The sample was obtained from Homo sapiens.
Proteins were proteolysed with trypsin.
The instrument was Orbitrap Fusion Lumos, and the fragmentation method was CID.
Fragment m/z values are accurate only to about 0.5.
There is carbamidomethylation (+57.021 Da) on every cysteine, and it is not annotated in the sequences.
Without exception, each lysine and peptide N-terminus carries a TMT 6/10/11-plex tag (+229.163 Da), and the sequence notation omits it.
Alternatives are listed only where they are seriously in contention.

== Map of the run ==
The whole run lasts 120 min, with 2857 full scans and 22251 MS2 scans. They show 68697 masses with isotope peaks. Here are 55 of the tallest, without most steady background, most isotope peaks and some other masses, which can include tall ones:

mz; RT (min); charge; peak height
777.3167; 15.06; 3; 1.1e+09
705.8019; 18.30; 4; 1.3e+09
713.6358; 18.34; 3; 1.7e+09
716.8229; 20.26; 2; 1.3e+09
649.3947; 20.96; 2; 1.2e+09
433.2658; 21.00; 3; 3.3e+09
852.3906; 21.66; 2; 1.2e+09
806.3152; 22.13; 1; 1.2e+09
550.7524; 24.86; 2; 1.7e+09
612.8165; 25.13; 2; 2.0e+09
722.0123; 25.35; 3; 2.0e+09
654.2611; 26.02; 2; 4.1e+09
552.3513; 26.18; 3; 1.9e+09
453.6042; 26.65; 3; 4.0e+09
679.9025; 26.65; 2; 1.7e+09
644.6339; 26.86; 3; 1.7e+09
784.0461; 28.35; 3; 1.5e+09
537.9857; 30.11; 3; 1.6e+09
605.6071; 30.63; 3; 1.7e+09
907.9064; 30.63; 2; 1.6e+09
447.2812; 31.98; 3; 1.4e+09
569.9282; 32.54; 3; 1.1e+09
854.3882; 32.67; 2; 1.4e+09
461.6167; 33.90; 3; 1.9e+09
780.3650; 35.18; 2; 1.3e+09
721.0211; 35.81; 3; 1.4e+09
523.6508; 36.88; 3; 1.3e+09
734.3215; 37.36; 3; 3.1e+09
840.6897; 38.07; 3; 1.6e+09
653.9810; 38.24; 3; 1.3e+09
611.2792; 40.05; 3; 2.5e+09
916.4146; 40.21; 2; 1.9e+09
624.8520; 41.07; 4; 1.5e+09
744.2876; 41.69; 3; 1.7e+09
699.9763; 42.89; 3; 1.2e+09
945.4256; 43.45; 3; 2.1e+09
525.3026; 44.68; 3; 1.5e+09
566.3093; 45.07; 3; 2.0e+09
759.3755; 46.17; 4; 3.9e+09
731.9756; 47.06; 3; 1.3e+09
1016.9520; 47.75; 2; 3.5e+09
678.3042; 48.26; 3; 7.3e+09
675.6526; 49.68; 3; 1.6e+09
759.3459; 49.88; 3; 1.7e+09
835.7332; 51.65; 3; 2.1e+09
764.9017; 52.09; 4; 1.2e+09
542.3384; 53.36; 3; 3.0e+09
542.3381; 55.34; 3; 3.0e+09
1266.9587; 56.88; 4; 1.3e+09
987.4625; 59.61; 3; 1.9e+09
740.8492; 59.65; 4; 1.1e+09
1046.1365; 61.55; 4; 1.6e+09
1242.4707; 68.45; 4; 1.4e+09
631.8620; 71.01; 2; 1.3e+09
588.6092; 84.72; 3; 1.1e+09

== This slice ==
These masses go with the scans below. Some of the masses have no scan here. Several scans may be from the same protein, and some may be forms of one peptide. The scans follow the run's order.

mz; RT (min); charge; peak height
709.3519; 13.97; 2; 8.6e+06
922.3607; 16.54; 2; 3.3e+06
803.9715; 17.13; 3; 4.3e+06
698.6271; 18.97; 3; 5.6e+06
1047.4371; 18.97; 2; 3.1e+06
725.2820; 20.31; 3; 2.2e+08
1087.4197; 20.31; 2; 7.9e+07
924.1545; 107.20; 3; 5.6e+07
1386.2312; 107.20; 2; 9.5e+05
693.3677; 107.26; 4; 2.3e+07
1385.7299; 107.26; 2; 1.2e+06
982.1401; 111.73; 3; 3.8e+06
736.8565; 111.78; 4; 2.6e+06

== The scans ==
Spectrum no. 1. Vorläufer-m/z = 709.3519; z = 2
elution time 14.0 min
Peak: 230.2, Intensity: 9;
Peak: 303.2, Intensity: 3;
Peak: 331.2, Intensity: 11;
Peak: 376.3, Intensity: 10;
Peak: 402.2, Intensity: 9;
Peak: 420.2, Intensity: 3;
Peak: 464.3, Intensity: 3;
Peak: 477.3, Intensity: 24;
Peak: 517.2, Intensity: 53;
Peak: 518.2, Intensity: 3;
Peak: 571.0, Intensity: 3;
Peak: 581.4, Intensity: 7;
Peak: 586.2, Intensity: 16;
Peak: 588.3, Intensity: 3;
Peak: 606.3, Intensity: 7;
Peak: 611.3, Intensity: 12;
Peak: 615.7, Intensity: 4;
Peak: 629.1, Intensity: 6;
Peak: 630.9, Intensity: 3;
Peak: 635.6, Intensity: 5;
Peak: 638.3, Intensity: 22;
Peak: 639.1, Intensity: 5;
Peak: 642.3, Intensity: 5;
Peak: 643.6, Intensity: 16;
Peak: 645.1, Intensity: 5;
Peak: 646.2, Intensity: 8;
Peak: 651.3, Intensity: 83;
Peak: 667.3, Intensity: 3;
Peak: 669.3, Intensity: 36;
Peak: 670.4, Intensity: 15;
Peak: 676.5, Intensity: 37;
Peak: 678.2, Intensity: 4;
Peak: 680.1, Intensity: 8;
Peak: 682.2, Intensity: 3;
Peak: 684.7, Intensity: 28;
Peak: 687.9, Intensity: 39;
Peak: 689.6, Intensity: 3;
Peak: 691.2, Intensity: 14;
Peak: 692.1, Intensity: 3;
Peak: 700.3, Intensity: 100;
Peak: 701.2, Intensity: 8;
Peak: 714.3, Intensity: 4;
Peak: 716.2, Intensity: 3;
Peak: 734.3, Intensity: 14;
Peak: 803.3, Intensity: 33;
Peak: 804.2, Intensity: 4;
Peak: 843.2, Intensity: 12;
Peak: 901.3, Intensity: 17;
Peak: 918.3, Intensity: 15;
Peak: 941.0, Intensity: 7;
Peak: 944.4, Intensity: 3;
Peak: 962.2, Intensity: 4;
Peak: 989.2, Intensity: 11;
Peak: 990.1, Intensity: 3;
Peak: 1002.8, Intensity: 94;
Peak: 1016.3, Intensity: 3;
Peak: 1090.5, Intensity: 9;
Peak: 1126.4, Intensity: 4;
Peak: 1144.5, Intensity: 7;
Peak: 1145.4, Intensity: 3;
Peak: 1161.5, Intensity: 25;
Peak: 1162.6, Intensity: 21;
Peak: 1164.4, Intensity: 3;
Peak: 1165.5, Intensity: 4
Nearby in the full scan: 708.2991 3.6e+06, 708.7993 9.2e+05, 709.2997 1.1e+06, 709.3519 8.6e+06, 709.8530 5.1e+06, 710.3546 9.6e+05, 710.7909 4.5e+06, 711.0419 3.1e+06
Fragment annotation: y1 376.3, y2 477.3, y3 606.3, y4 734.3, y5 901.3, y6 1016.3, b1 331.2, b2 402.2, b3 517.2, y3-H2O 588.3, y5-H3PO4 803.3, y6-H3PO4 918.3, b4-H3PO4 586.2, b5-H3PO4 714.3, b6-H3PO4 843.2, b7-H3PO4 944.4, a1 303.2, precursor-H2O(2+) 700.3, b3 M+1 518.2, y5-H3PO4 M+1 804.2
Shortlist:
  TADS(+79.97)QETK (prob. 0.99)
Source protein: DNA replication licensing factor MCM3 (MCM3, P25205)

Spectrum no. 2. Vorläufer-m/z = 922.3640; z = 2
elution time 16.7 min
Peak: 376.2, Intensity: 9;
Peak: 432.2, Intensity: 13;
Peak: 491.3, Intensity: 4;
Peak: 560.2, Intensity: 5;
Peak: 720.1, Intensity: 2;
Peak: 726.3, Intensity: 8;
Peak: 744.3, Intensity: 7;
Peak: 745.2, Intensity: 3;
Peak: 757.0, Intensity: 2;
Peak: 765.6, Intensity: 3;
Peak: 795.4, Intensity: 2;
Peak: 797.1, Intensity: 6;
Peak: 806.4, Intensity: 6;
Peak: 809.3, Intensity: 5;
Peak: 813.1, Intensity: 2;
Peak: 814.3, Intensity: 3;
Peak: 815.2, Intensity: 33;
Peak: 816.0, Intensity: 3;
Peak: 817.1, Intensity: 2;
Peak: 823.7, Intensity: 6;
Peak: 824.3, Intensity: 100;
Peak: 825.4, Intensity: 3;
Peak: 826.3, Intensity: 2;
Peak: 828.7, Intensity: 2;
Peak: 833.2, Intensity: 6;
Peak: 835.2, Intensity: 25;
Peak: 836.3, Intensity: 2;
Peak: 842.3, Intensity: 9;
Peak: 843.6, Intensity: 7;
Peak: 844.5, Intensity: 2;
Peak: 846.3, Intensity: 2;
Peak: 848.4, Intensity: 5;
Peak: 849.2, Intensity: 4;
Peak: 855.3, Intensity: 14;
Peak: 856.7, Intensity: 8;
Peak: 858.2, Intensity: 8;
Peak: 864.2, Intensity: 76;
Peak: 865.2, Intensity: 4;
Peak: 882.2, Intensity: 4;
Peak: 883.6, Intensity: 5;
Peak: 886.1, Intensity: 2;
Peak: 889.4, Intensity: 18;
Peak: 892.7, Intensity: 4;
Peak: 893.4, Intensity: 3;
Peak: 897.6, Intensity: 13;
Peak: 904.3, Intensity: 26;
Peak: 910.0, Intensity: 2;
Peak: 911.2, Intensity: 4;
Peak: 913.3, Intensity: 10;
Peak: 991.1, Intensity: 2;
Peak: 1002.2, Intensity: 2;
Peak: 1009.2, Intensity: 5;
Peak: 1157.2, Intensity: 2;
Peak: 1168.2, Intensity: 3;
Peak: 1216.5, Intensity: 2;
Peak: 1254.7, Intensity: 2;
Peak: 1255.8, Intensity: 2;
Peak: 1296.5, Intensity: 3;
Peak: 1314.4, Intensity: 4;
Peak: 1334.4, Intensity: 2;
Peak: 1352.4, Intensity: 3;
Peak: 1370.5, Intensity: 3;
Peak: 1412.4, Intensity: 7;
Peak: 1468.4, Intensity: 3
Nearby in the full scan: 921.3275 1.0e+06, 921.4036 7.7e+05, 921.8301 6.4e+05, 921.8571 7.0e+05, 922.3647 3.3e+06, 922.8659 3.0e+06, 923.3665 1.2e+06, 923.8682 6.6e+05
Fragment annotation: y1 376.2, y2 491.3, y5 842.3, y6 1009.2, y10 1412.4, b2 432.2, b6 835.2, b7 1002.2, b11 1468.4, y5-H3PO4 744.3, y5-H2O 824.3, y6-H3PO4 911.2, y6-H2O 991.1, y10-H3PO4 1314.4, b7-H3PO4 904.3, b9-H3PO4 1168.2, b11-H3PO4 1370.5, precursor-H2O(2+) 913.3, b6 M+1 836.3
Shortlist:
  SDGACDS(+79.97)PS(+79.97)SDK (prob. 0.65)
  SDGACDS(+79.97)PSS(+79.97)DK (prob. 0.30)
Positional isomers that this scan does not fully resolve.
Source protein: Tyrosine-protein kinase BAZ1B (BAZ1B, Q9UIG0)

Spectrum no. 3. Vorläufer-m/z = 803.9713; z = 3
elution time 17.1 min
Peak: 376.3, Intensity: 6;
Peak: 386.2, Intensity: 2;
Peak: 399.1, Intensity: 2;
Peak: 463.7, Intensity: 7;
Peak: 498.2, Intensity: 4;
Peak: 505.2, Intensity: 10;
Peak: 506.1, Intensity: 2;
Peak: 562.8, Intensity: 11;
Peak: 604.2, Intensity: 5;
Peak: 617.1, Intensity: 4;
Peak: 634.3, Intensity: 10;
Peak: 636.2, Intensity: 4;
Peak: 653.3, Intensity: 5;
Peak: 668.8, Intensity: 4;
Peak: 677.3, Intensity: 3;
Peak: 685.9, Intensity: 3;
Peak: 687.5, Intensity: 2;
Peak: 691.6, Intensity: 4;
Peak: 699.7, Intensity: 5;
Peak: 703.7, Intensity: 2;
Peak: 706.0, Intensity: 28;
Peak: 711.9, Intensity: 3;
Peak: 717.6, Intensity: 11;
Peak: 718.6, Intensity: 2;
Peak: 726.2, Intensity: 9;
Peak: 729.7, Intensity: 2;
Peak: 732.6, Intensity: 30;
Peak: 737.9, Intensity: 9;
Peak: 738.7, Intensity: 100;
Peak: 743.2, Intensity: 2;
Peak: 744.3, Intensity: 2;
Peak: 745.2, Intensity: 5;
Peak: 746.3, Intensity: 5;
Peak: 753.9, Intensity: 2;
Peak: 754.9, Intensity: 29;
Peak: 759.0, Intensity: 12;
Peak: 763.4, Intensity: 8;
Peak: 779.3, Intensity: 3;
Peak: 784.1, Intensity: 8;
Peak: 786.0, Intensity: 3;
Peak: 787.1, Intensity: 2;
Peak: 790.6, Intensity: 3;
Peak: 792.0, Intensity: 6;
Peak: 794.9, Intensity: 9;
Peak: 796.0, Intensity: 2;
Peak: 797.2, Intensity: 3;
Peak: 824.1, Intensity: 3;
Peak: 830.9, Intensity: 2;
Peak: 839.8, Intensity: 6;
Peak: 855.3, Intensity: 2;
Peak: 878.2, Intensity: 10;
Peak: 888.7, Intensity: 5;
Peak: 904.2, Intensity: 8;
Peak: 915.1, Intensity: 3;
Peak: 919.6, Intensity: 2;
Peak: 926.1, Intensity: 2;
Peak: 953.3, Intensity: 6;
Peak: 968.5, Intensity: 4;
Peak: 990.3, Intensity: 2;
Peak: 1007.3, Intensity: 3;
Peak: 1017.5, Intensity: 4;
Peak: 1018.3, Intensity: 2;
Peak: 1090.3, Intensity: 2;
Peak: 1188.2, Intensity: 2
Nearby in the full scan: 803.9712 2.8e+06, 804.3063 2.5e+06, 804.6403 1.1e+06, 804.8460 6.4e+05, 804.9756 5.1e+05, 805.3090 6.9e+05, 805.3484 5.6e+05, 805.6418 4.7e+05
Fragment annotation: y1 376.3, y2 505.2, y3 634.3, y4 763.4, y5 878.2, y6 1007.3, b4 797.2, b5(2+) 463.7, b10(2+) 824.1, b11(2+) 888.7, b12(2+) 953.3, y4-NH3 746.3, b4-H2O 779.3, b6-H3PO4(2+) 498.2, b7-H3PO4(2+) 562.8, b8-H3PO4(2+) 653.3, b9-H3PO4(2+) 717.6, b11-H3PO4(2+) 839.8, b12-H3PO4(2+) 904.2, y2 M+1 506.1
Shortlist:
  RS(+79.97)EDES(+79.97)ET(+79.97)EDEEEK (prob. 0.98)
Source protein: DNA replication licensing factor MCM3 (MCM3, P25205)

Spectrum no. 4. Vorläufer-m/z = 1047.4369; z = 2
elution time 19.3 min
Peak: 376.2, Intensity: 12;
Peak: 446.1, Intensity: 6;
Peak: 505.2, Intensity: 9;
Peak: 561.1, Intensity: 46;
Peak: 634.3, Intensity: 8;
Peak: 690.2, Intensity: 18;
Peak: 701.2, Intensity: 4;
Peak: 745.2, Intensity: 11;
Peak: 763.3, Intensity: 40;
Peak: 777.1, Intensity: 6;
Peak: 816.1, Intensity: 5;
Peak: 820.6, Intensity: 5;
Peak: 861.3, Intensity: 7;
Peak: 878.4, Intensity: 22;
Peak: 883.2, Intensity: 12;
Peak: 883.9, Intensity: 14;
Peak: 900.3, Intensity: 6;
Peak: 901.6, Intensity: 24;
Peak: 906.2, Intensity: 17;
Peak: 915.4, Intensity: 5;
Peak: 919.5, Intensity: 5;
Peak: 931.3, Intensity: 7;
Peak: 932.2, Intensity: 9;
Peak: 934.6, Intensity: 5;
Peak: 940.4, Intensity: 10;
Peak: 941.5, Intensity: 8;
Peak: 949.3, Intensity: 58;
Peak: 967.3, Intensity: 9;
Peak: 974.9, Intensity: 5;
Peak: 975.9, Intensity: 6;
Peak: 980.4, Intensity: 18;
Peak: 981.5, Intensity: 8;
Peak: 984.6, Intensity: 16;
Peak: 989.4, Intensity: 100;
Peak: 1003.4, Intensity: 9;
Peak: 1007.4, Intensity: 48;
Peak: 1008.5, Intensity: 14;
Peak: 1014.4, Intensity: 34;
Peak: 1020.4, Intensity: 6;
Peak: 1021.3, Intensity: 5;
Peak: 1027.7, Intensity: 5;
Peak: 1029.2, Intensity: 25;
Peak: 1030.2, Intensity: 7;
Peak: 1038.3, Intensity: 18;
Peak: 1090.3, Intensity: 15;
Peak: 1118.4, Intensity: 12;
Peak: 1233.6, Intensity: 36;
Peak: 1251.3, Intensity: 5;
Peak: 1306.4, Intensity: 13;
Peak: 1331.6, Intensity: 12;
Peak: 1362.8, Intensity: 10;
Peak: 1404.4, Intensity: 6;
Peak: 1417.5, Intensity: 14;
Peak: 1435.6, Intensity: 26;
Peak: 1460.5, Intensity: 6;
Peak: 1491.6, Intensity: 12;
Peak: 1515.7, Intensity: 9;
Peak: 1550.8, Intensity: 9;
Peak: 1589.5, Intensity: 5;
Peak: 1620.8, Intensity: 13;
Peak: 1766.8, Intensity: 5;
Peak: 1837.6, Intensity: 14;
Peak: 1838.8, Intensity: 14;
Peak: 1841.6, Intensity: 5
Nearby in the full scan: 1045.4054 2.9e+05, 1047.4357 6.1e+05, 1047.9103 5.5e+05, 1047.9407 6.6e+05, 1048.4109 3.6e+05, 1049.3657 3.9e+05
Compared with scan 3, the neutral mass is about 316.03 Da lighter. Recurring here: that scan's y1, y2, y3, y4, y5 and y6.
Fragment annotation: y1 376.2, y2 505.2, y3 634.3, y4 763.3, y5 878.4, y6 1007.4, y9 1404.4, b2 446.1, b3 561.1, b4 690.2, b6 906.2, b10 1460.5, b11 1589.5, y4-H2O 745.2, y5-NH3 861.3, y7-H3PO4 1090.3, y9-H3PO4 1306.4, y10-H3PO4 1435.6, b7-H3PO4 989.4, b8-H3PO4 1118.4, b9-H3PO4 1233.6, b11-H3PO4 1491.6, precursor-H2O(2+) 1038.3, y6 M+1 1008.5
Shortlist:
  SEDESET(+79.97)EDEEEK (prob. 0.98)
Source protein: DNA replication licensing factor MCM3 (MCM3, P25205)

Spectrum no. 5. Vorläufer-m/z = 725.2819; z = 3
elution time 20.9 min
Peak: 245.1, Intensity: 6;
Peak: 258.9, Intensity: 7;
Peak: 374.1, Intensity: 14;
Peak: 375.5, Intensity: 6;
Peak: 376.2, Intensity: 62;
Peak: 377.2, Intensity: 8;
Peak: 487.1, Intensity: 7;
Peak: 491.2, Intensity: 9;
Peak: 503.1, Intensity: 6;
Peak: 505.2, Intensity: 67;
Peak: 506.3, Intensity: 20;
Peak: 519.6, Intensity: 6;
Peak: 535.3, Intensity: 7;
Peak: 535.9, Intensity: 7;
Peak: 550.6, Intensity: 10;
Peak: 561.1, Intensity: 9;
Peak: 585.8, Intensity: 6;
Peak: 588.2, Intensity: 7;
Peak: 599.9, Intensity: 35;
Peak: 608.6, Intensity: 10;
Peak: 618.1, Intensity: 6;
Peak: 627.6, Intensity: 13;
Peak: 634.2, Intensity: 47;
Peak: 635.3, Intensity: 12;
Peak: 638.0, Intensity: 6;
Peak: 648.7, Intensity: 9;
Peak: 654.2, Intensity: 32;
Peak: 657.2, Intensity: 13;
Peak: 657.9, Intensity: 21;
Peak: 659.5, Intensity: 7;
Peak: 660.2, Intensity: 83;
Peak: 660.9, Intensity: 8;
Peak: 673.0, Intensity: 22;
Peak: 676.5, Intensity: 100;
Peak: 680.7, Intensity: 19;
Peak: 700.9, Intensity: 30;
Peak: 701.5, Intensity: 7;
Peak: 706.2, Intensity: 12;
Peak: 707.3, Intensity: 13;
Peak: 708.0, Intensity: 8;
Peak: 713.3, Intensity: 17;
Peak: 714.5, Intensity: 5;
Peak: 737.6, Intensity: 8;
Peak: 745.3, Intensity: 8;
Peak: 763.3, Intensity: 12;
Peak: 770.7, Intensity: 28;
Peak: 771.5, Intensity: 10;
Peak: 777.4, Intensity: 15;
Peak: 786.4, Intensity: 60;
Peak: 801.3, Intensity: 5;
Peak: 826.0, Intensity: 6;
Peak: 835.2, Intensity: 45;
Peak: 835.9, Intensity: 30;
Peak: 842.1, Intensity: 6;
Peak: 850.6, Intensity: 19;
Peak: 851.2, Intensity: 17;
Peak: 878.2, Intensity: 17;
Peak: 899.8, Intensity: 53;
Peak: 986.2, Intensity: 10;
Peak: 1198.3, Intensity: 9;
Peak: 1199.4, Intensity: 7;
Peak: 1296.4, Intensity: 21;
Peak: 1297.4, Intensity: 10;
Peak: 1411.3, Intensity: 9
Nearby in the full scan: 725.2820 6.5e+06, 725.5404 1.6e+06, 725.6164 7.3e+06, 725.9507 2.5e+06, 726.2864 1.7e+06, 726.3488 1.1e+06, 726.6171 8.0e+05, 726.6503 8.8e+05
Relative to scan 4, this peptide measures about 79.96 Da heavier. The peaks in common include scan 4's b3, y1, y2, y3, y4 and y5. Moved by the same mass: that scan's b6 to 986.2.
Fragment annotation: y1 376.2, y2 505.2, y3 634.2, y4 763.3, y5 878.2, y8(2+) 659.5, b3 561.1, b6 986.2, b8 1296.4, b8(2+) 648.7, b9 1411.3, b9(2+) 706.2, b10(2+) 770.7, b11(2+) 835.2, b12(2+) 899.8, y4-H2O 745.3, y7-H2O(2+) 585.8, b7-H3PO4(2+) 535.3, b8-H3PO4 1198.3, b8-H3PO4(2+) 599.9, b9-H3PO4(2+) 657.2, b11-H3PO4(2+) 786.4, b12-H3PO4(2+) 851.2, y1 M+1 377.2, y2 M+1 506.3, y3 M+1 635.3, b8-H3PO4 M+1 1199.4, b8 M+1 1297.4
Shortlist:
  SEDES(+79.97)ET(+79.97)EDEEEK (prob. 0.90)
  S(+79.97)EDES(+79.97)ETEDEEEK (prob. 0.05)
Positional isomers that this scan does not fully resolve.
Source protein: DNA replication licensing factor MCM3 (MCM3, P25205)

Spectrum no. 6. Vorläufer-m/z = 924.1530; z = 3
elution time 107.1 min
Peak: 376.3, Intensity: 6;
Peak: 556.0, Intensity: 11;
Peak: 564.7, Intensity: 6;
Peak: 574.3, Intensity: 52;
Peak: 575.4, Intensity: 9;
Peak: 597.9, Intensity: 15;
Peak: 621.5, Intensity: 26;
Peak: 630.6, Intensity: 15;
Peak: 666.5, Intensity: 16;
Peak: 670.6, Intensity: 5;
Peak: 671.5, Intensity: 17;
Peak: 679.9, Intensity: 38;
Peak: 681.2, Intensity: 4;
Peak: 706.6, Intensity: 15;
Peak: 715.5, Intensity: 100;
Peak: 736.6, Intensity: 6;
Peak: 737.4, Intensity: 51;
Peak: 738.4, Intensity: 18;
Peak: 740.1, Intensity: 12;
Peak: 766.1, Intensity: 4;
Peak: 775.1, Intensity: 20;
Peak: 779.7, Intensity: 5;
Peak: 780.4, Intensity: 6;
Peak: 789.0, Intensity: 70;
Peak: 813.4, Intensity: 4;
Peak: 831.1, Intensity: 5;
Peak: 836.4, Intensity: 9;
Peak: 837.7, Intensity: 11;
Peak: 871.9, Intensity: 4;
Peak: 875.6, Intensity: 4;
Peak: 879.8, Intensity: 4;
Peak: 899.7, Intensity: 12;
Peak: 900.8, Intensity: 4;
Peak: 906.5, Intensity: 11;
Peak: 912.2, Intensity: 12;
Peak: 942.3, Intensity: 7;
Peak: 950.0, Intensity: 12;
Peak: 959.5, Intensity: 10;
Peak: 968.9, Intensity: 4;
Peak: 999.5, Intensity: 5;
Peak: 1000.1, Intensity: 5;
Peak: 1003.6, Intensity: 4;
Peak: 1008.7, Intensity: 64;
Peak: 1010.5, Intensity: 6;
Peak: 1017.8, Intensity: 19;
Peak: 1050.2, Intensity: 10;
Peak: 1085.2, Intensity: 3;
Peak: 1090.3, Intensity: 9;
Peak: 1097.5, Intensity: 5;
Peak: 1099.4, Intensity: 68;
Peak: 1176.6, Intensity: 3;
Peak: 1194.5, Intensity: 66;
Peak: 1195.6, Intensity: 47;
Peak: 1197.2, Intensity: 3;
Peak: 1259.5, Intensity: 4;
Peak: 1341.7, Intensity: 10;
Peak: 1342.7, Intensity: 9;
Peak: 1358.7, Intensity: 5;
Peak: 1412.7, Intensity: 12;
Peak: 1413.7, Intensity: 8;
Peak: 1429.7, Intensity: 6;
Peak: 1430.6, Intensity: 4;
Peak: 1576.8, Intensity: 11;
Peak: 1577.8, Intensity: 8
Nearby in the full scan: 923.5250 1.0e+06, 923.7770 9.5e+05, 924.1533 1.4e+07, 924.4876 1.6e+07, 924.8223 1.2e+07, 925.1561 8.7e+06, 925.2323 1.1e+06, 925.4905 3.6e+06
Fragment annotation: y1 376.3, y3 574.3, y4 737.4, y5 836.4, y8 1097.5, y9 1194.5, y9(2+) 597.9, y10 1341.7, y10(2+) 671.5, y11 1412.7, b8 1259.5, b9 1358.7, b9(2+) 679.9, b10 1429.7, b10(2+) 715.5, b11 1576.8, b11(2+) 789.0, b12(2+) 837.7, b16(2+) 1017.8, b17(2+) 1099.4, y6-NH3 906.5, y9-H2O 1176.6, b10-H3PO4(2+) 666.5, b11-H3PO4(2+) 740.1, b13-H2O(2+) 871.9, b14-H3PO4(2+) 875.6, b16-H3PO4(2+) 968.9, b16-H2O(2+) 1008.7, b17-H3PO4(2+) 1050.2, b17-H2O(2+) 1090.3, b8(2+) or b9-H3PO4(2+) 630.6, b10-H2O(2+) or y11(2+) 706.6, y3 M+1 575.4, y4 M+1 738.4, y9 M+1 1195.6, y10 M+1 1342.7, y11 M+1 1413.7, b10 M+1 1430.6, b11 M+1 1577.8
Shortlist:
  RYSDLTT(+79.97)LVAFPSSSVYPTK (prob. 0.40)
  RYSDLT(+79.97)TLVAFPSSSVYPTK (prob. 0.25)
  RYS(+79.97)DLTTLVAFPSSSVYPTK (prob. 0.25)
  RY(+79.97)SDLTTLVAFPSSSVYPTK (prob. 0.05)
Positional isomers that this scan does not fully resolve.
Source protein: DNA replication licensing factor MCM3 (MCM3, P25205)

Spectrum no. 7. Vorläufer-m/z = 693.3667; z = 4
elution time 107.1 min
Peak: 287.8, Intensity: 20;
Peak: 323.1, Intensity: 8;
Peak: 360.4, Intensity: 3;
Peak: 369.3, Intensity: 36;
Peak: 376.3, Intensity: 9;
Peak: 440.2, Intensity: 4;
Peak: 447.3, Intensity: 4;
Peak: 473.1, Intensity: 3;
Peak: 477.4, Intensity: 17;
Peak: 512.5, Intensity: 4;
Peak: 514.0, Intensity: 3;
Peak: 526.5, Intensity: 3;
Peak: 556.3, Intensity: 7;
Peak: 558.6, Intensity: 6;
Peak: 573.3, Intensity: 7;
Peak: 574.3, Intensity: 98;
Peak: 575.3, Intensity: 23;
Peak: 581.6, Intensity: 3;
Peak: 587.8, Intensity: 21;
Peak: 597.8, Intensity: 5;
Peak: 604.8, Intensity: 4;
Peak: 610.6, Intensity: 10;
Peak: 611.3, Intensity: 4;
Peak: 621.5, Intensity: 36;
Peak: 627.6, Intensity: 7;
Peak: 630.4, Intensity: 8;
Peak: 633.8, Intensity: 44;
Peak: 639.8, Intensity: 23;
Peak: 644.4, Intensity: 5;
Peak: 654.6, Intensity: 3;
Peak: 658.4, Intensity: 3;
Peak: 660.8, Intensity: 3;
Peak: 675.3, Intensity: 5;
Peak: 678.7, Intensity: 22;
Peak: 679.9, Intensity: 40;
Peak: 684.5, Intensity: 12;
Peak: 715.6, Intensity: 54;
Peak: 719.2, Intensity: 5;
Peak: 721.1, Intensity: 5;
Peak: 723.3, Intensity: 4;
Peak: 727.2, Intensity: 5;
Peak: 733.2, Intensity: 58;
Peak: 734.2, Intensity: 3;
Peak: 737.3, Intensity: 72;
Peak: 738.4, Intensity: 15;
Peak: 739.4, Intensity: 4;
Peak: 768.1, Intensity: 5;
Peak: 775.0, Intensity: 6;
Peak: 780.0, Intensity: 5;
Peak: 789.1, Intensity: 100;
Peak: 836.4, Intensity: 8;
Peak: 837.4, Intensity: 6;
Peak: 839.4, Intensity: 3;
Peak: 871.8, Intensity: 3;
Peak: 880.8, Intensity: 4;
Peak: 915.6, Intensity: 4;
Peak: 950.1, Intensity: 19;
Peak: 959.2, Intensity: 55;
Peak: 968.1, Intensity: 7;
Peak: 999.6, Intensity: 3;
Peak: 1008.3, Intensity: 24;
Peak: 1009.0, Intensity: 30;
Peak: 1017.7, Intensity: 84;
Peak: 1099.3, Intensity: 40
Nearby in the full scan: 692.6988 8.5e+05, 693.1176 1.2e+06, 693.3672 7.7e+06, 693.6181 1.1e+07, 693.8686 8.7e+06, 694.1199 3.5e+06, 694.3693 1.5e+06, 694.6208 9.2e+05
Fragment annotation: y1 376.3, y2 477.4, y3 574.3, y3(2+) 287.8, y4 737.3, y4(2+) 369.3, y5 836.4, b8(2+) 630.4, b9(2+) 679.9, b10(2+) 715.6, b11(2+) 789.1, b15(2+) 968.1, b16(2+) 1017.7, b17(2+) 1099.3, b2-H2O 611.3, b15-H2O(2+) 959.2, b16-NH3(2+) or b16-H2O(2+) 1009.0, y3 M+1 575.3, y4 M+1 738.4
Shortlist:
  RY(+79.97)SDLTTLVAFPSSSVYPTK (prob. 0.70)
  RYSDLTT(+79.97)LVAFPSSSVYPTK (prob. 0.10)
  RYSDLT(+79.97)TLVAFPSSSVYPTK (prob. 0.10)
  RYS(+79.97)DLTTLVAFPSSSVYPTK (prob. 0.05)
Positional isomers that this scan does not fully resolve.
Source protein: DNA replication licensing factor MCM3 (MCM3, P25205)

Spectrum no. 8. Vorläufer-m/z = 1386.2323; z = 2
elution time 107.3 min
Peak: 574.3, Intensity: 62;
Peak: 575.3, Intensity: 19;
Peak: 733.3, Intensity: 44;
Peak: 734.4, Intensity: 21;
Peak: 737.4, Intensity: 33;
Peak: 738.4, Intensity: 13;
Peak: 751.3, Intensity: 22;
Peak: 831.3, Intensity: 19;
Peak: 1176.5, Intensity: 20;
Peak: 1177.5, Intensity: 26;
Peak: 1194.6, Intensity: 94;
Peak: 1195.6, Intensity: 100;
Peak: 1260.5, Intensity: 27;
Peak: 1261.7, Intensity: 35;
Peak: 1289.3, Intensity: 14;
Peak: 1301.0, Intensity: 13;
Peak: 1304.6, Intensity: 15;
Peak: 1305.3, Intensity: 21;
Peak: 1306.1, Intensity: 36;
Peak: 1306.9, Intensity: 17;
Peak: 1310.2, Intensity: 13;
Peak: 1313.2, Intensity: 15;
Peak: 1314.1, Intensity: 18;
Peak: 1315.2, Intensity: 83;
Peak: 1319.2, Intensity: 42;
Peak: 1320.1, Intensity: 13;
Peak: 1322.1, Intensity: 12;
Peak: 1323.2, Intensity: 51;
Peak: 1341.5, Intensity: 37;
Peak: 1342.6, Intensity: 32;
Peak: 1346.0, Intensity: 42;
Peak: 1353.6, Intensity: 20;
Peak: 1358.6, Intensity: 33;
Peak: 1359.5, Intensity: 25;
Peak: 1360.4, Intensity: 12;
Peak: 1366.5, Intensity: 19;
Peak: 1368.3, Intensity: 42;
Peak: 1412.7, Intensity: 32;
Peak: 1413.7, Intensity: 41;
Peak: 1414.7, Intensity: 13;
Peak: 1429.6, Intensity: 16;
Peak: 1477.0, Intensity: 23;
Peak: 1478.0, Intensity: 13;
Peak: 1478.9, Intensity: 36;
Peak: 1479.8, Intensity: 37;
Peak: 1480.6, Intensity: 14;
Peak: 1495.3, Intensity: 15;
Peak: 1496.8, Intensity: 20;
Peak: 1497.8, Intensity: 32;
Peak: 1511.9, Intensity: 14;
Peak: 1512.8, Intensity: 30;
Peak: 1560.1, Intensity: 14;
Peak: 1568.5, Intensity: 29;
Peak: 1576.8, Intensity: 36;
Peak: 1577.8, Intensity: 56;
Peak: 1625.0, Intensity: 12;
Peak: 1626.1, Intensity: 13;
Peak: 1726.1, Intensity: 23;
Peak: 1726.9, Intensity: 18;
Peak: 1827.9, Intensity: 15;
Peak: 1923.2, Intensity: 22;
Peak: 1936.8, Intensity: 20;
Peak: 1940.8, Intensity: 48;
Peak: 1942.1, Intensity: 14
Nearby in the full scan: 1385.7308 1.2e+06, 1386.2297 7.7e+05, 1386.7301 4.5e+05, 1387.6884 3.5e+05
Fragment annotation: y3 574.3, y4 737.4, y9 1194.6, y11 1412.7, y12 1511.9, y13 1625.0, b4 751.3, b9 1358.6, b10 1429.6, b11 1576.8, y9-H2O 1176.5, y9-NH3 1177.5, b4-H2O 733.3, b9-H3PO4 1260.5, y10 or b9-NH3 1341.5, y3 M+1 575.3, y4 M+1 738.4, b9 M+1 1359.5, y13 M+1 1626.1
Shortlist:
  RYSDLT(+79.97)TLVAFPSSSVYPTK with an M+1 precursor (prob. 0.60)
  RYSDLTT(+79.97)LVAFPSSSVYPTK with an M+1 precursor (prob. 0.15)
  RYS(+79.97)DLTTLVAFPSSSVYPTK with an M+1 precursor (prob. 0.15)
Positional isomers that this scan does not fully resolve.
Source protein: DNA replication licensing factor MCM3 (MCM3, P25205)

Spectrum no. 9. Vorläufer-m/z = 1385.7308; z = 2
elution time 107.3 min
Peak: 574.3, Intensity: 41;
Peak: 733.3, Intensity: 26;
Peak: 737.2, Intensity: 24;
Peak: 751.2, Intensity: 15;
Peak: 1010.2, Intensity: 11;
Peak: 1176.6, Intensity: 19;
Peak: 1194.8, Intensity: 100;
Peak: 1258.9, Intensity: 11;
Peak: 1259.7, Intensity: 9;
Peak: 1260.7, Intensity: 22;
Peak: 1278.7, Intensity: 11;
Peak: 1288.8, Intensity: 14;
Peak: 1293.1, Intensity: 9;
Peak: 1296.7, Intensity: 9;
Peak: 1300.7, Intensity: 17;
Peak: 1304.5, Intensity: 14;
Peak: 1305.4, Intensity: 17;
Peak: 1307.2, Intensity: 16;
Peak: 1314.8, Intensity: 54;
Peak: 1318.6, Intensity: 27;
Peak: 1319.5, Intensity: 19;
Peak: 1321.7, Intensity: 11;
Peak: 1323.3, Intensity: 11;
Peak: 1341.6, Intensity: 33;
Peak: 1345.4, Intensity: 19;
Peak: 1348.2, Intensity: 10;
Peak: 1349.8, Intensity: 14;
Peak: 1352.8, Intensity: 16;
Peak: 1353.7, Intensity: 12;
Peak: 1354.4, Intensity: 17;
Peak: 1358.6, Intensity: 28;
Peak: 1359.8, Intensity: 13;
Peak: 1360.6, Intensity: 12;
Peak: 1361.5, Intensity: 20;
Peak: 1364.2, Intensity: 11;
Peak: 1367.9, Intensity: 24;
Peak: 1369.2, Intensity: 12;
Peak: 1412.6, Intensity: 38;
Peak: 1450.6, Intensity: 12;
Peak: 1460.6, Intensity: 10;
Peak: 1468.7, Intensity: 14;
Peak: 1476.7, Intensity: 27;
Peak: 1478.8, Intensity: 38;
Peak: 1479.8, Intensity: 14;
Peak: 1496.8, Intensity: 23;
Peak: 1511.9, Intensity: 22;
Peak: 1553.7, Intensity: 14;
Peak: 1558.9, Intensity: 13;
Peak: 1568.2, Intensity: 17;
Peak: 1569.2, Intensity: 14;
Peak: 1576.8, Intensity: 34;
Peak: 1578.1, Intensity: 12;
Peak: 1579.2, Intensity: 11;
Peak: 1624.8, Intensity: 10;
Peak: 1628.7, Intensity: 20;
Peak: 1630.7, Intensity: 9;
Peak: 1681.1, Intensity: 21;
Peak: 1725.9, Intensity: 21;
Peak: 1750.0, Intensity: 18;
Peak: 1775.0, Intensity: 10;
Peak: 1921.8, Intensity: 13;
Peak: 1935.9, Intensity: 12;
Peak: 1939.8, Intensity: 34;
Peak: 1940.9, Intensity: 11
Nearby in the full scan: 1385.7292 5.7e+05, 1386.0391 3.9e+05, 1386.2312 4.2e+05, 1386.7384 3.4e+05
Fragment annotation: y3 574.3, y4 737.2, y9 1194.8, y10 1341.6, y11 1412.6, y12 1511.9, y13 1624.8, y14 1725.9, y16 1939.8, b9 1358.6, b11 1576.8, y9-H2O 1176.6, b4-H3PO4 733.3, b9-H3PO4 1260.7, b11-H3PO4 1478.8, b14-H3PO4 1750.0, b16-H3PO4 1935.9, b9 M+1 1359.8, b11-H3PO4 M+1 1479.8, y16 M+1 1940.9
Shortlist:
  RYS(+79.97)DLTTLVAFPSSSVYPTK (prob. 0.50)
  RYSDLT(+79.97)TLVAFPSSSVYPTK (prob. 0.40)
  RYSDLTT(+79.97)LVAFPSSSVYPTK (prob. 0.05)
Positional isomers that this scan does not fully resolve.
Source protein: DNA replication licensing factor MCM3 (MCM3, P25205)

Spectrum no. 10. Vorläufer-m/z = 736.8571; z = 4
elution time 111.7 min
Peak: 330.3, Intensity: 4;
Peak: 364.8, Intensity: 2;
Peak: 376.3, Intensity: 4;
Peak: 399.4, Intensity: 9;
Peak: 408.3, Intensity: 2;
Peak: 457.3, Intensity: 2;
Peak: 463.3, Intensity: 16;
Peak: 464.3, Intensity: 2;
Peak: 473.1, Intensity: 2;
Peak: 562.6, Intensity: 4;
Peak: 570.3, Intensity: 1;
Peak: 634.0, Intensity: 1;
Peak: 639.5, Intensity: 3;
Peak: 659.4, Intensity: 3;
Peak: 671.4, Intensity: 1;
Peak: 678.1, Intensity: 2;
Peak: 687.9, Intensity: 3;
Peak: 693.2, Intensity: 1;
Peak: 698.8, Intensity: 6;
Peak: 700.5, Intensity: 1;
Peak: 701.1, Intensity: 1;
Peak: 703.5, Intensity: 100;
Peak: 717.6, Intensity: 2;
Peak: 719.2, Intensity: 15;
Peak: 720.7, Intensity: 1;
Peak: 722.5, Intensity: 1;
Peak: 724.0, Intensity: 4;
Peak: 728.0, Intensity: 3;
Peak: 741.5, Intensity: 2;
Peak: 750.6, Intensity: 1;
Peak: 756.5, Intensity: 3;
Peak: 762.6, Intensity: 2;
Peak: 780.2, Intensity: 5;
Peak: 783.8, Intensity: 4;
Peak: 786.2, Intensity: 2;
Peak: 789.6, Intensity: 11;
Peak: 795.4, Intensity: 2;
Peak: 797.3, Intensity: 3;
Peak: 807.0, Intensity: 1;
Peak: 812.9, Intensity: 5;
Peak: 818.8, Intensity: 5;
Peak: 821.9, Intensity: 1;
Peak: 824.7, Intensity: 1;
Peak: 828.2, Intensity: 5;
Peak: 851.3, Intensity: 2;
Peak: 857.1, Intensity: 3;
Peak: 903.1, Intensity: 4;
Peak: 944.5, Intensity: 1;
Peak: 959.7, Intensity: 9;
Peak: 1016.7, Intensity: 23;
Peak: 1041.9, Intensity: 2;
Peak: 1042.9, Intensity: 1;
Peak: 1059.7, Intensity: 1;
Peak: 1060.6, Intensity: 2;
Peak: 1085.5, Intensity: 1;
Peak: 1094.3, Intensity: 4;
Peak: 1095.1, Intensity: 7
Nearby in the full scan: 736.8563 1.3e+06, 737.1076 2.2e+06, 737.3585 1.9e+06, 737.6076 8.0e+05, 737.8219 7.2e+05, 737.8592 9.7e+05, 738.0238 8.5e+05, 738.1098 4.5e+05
Fragment annotation: y1 376.3, y2 463.3, y4 659.4, y4(2+) 330.3, b13(2+) 903.1, b14(2+) 959.7, y5-H3PO4(2+) 364.8, b5-H2O(2+) 399.4, b15(2+) or y16-H3PO4(2+) 1016.7, y2 M+1 464.3
Shortlist:
  LDFLPEMMVDHCSLNSS(+79.97)PVSK (prob. 0.90)
  LDFLPEMMVDHCSLNS(+79.97)SPVSK (prob. 0.05)
Positional isomers that this scan does not fully resolve.
Source protein: Isoform 4 of CUGBP Elav-like family member 1 (CELF1, Q92879-4)

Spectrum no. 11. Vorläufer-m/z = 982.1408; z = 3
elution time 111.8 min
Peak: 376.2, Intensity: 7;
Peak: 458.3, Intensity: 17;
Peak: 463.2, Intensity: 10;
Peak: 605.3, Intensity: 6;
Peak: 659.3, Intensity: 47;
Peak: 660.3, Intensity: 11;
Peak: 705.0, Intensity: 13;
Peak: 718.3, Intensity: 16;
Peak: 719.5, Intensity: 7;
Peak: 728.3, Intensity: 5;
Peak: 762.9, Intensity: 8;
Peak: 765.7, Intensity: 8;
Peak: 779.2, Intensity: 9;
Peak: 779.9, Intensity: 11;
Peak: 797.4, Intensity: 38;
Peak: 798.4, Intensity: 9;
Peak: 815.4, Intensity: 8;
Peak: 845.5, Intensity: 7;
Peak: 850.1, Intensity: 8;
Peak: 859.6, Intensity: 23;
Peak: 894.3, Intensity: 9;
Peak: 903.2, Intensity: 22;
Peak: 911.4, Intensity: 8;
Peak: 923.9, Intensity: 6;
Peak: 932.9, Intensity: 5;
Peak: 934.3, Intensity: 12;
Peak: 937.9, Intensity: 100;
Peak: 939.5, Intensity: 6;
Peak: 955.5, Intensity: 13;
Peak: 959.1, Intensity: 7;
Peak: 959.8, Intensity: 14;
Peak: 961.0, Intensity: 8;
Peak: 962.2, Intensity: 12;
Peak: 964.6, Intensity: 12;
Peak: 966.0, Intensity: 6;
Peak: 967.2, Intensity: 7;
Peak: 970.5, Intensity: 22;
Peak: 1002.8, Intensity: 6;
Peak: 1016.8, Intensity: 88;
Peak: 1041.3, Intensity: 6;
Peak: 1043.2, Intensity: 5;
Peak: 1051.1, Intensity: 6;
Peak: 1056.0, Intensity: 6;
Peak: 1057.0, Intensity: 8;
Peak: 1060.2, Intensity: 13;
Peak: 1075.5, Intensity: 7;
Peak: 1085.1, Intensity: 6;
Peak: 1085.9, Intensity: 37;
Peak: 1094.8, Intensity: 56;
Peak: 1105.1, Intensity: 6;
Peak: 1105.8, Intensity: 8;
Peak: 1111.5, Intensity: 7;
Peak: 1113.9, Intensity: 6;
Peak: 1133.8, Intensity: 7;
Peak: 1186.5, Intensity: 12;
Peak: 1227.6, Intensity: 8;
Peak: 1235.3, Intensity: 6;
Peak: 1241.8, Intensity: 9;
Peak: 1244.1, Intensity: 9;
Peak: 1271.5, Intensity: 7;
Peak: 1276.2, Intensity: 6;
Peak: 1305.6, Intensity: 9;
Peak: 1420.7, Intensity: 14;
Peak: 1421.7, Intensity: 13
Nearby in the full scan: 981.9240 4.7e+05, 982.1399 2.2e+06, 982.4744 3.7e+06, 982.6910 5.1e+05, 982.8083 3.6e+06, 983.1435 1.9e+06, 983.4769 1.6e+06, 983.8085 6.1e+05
The same neutral mass as scan 10, at another charge and at about the same time. Shared peaks include that scan's b13(2+), b14(2+), y1, y2 and y4.
Fragment annotation: y1 376.2, y2 463.2, y4 659.3, y9 1227.6, y11(2+) 762.9, y17(2+) 1113.9, y19(2+) 1244.1, b2 458.3, b3 605.3, b4 718.3, b7 1075.5, b9 1305.6, b10 1420.7, b11(2+) 779.2, b12(2+) 859.6, b13(2+) 903.2, b14(2+) 959.8, b15(2+) 1016.8, b16(2+) 1060.2, b19(2+) 1241.8, y5-H3PO4 728.3, y17-H2O(2+) 1105.1, b5-H2O 797.4, b16-H2O(2+) 1051.1, b17-H3PO4(2+) 1094.8, b13-H2O(2+) or b13-NH3(2+) 894.3, y4 M+1 660.3, b5-H2O M+1 798.4, b10 M+1 1421.7
Shortlist:
  LDFLPEMMVDHCSLNSS(+79.97)PVSK (prob. 0.90)
  LDFLPEMMVDHCSLNS(+79.97)SPVSK (prob. 0.05)
Positional isomers that this scan does not fully resolve.
Source protein: Isoform 4 of CUGBP Elav-like family member 1 (CELF1, Q92879-4)

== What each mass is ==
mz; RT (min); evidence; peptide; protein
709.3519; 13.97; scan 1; TADS(+79.97)QETK; MCM3
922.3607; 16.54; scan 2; SDGACDS(+79.97)PS(+79.97)SDK (site uncertain); BAZ1B
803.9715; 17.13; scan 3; RS(+79.97)EDES(+79.97)ET(+79.97)EDEEEK; MCM3
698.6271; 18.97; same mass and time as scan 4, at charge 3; SEDESET(+79.97)EDEEEK; MCM3
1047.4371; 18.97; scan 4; SEDESET(+79.97)EDEEEK; MCM3
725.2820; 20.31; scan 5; SEDES(+79.97)ET(+79.97)EDEEEK (site uncertain); MCM3
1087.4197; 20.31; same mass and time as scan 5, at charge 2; SEDES(+79.97)ET(+79.97)EDEEEK (site uncertain); MCM3
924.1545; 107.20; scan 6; RYSDLTT(+79.97)LVAFPSSSVYPTK (site uncertain); MCM3
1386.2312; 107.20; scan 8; RYSDLT(+79.97)TLVAFPSSSVYPTK with an M+1 precursor (site uncertain); MCM3
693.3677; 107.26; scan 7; RY(+79.97)SDLTTLVAFPSSSVYPTK (site uncertain); MCM3
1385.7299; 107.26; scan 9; RYS(+79.97)DLTTLVAFPSSSVYPTK (site uncertain); MCM3
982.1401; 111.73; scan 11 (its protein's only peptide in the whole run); LDFLPEMMVDHCSLNSS(+79.97)PVSK (site uncertain); CELF1 (rests on one peptide)
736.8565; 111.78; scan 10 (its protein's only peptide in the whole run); LDFLPEMMVDHCSLNSS(+79.97)PVSK (site uncertain); CELF1 (rests on one peptide)

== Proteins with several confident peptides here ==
- Scans 1, 3, 4, 5, 6, 7, 8 and 9: 4 peptides of DNA replication licensing factor MCM3 (MCM3, P25205). These scans cover residues 158-177, 667-680 and 725-732 of its 808 residues.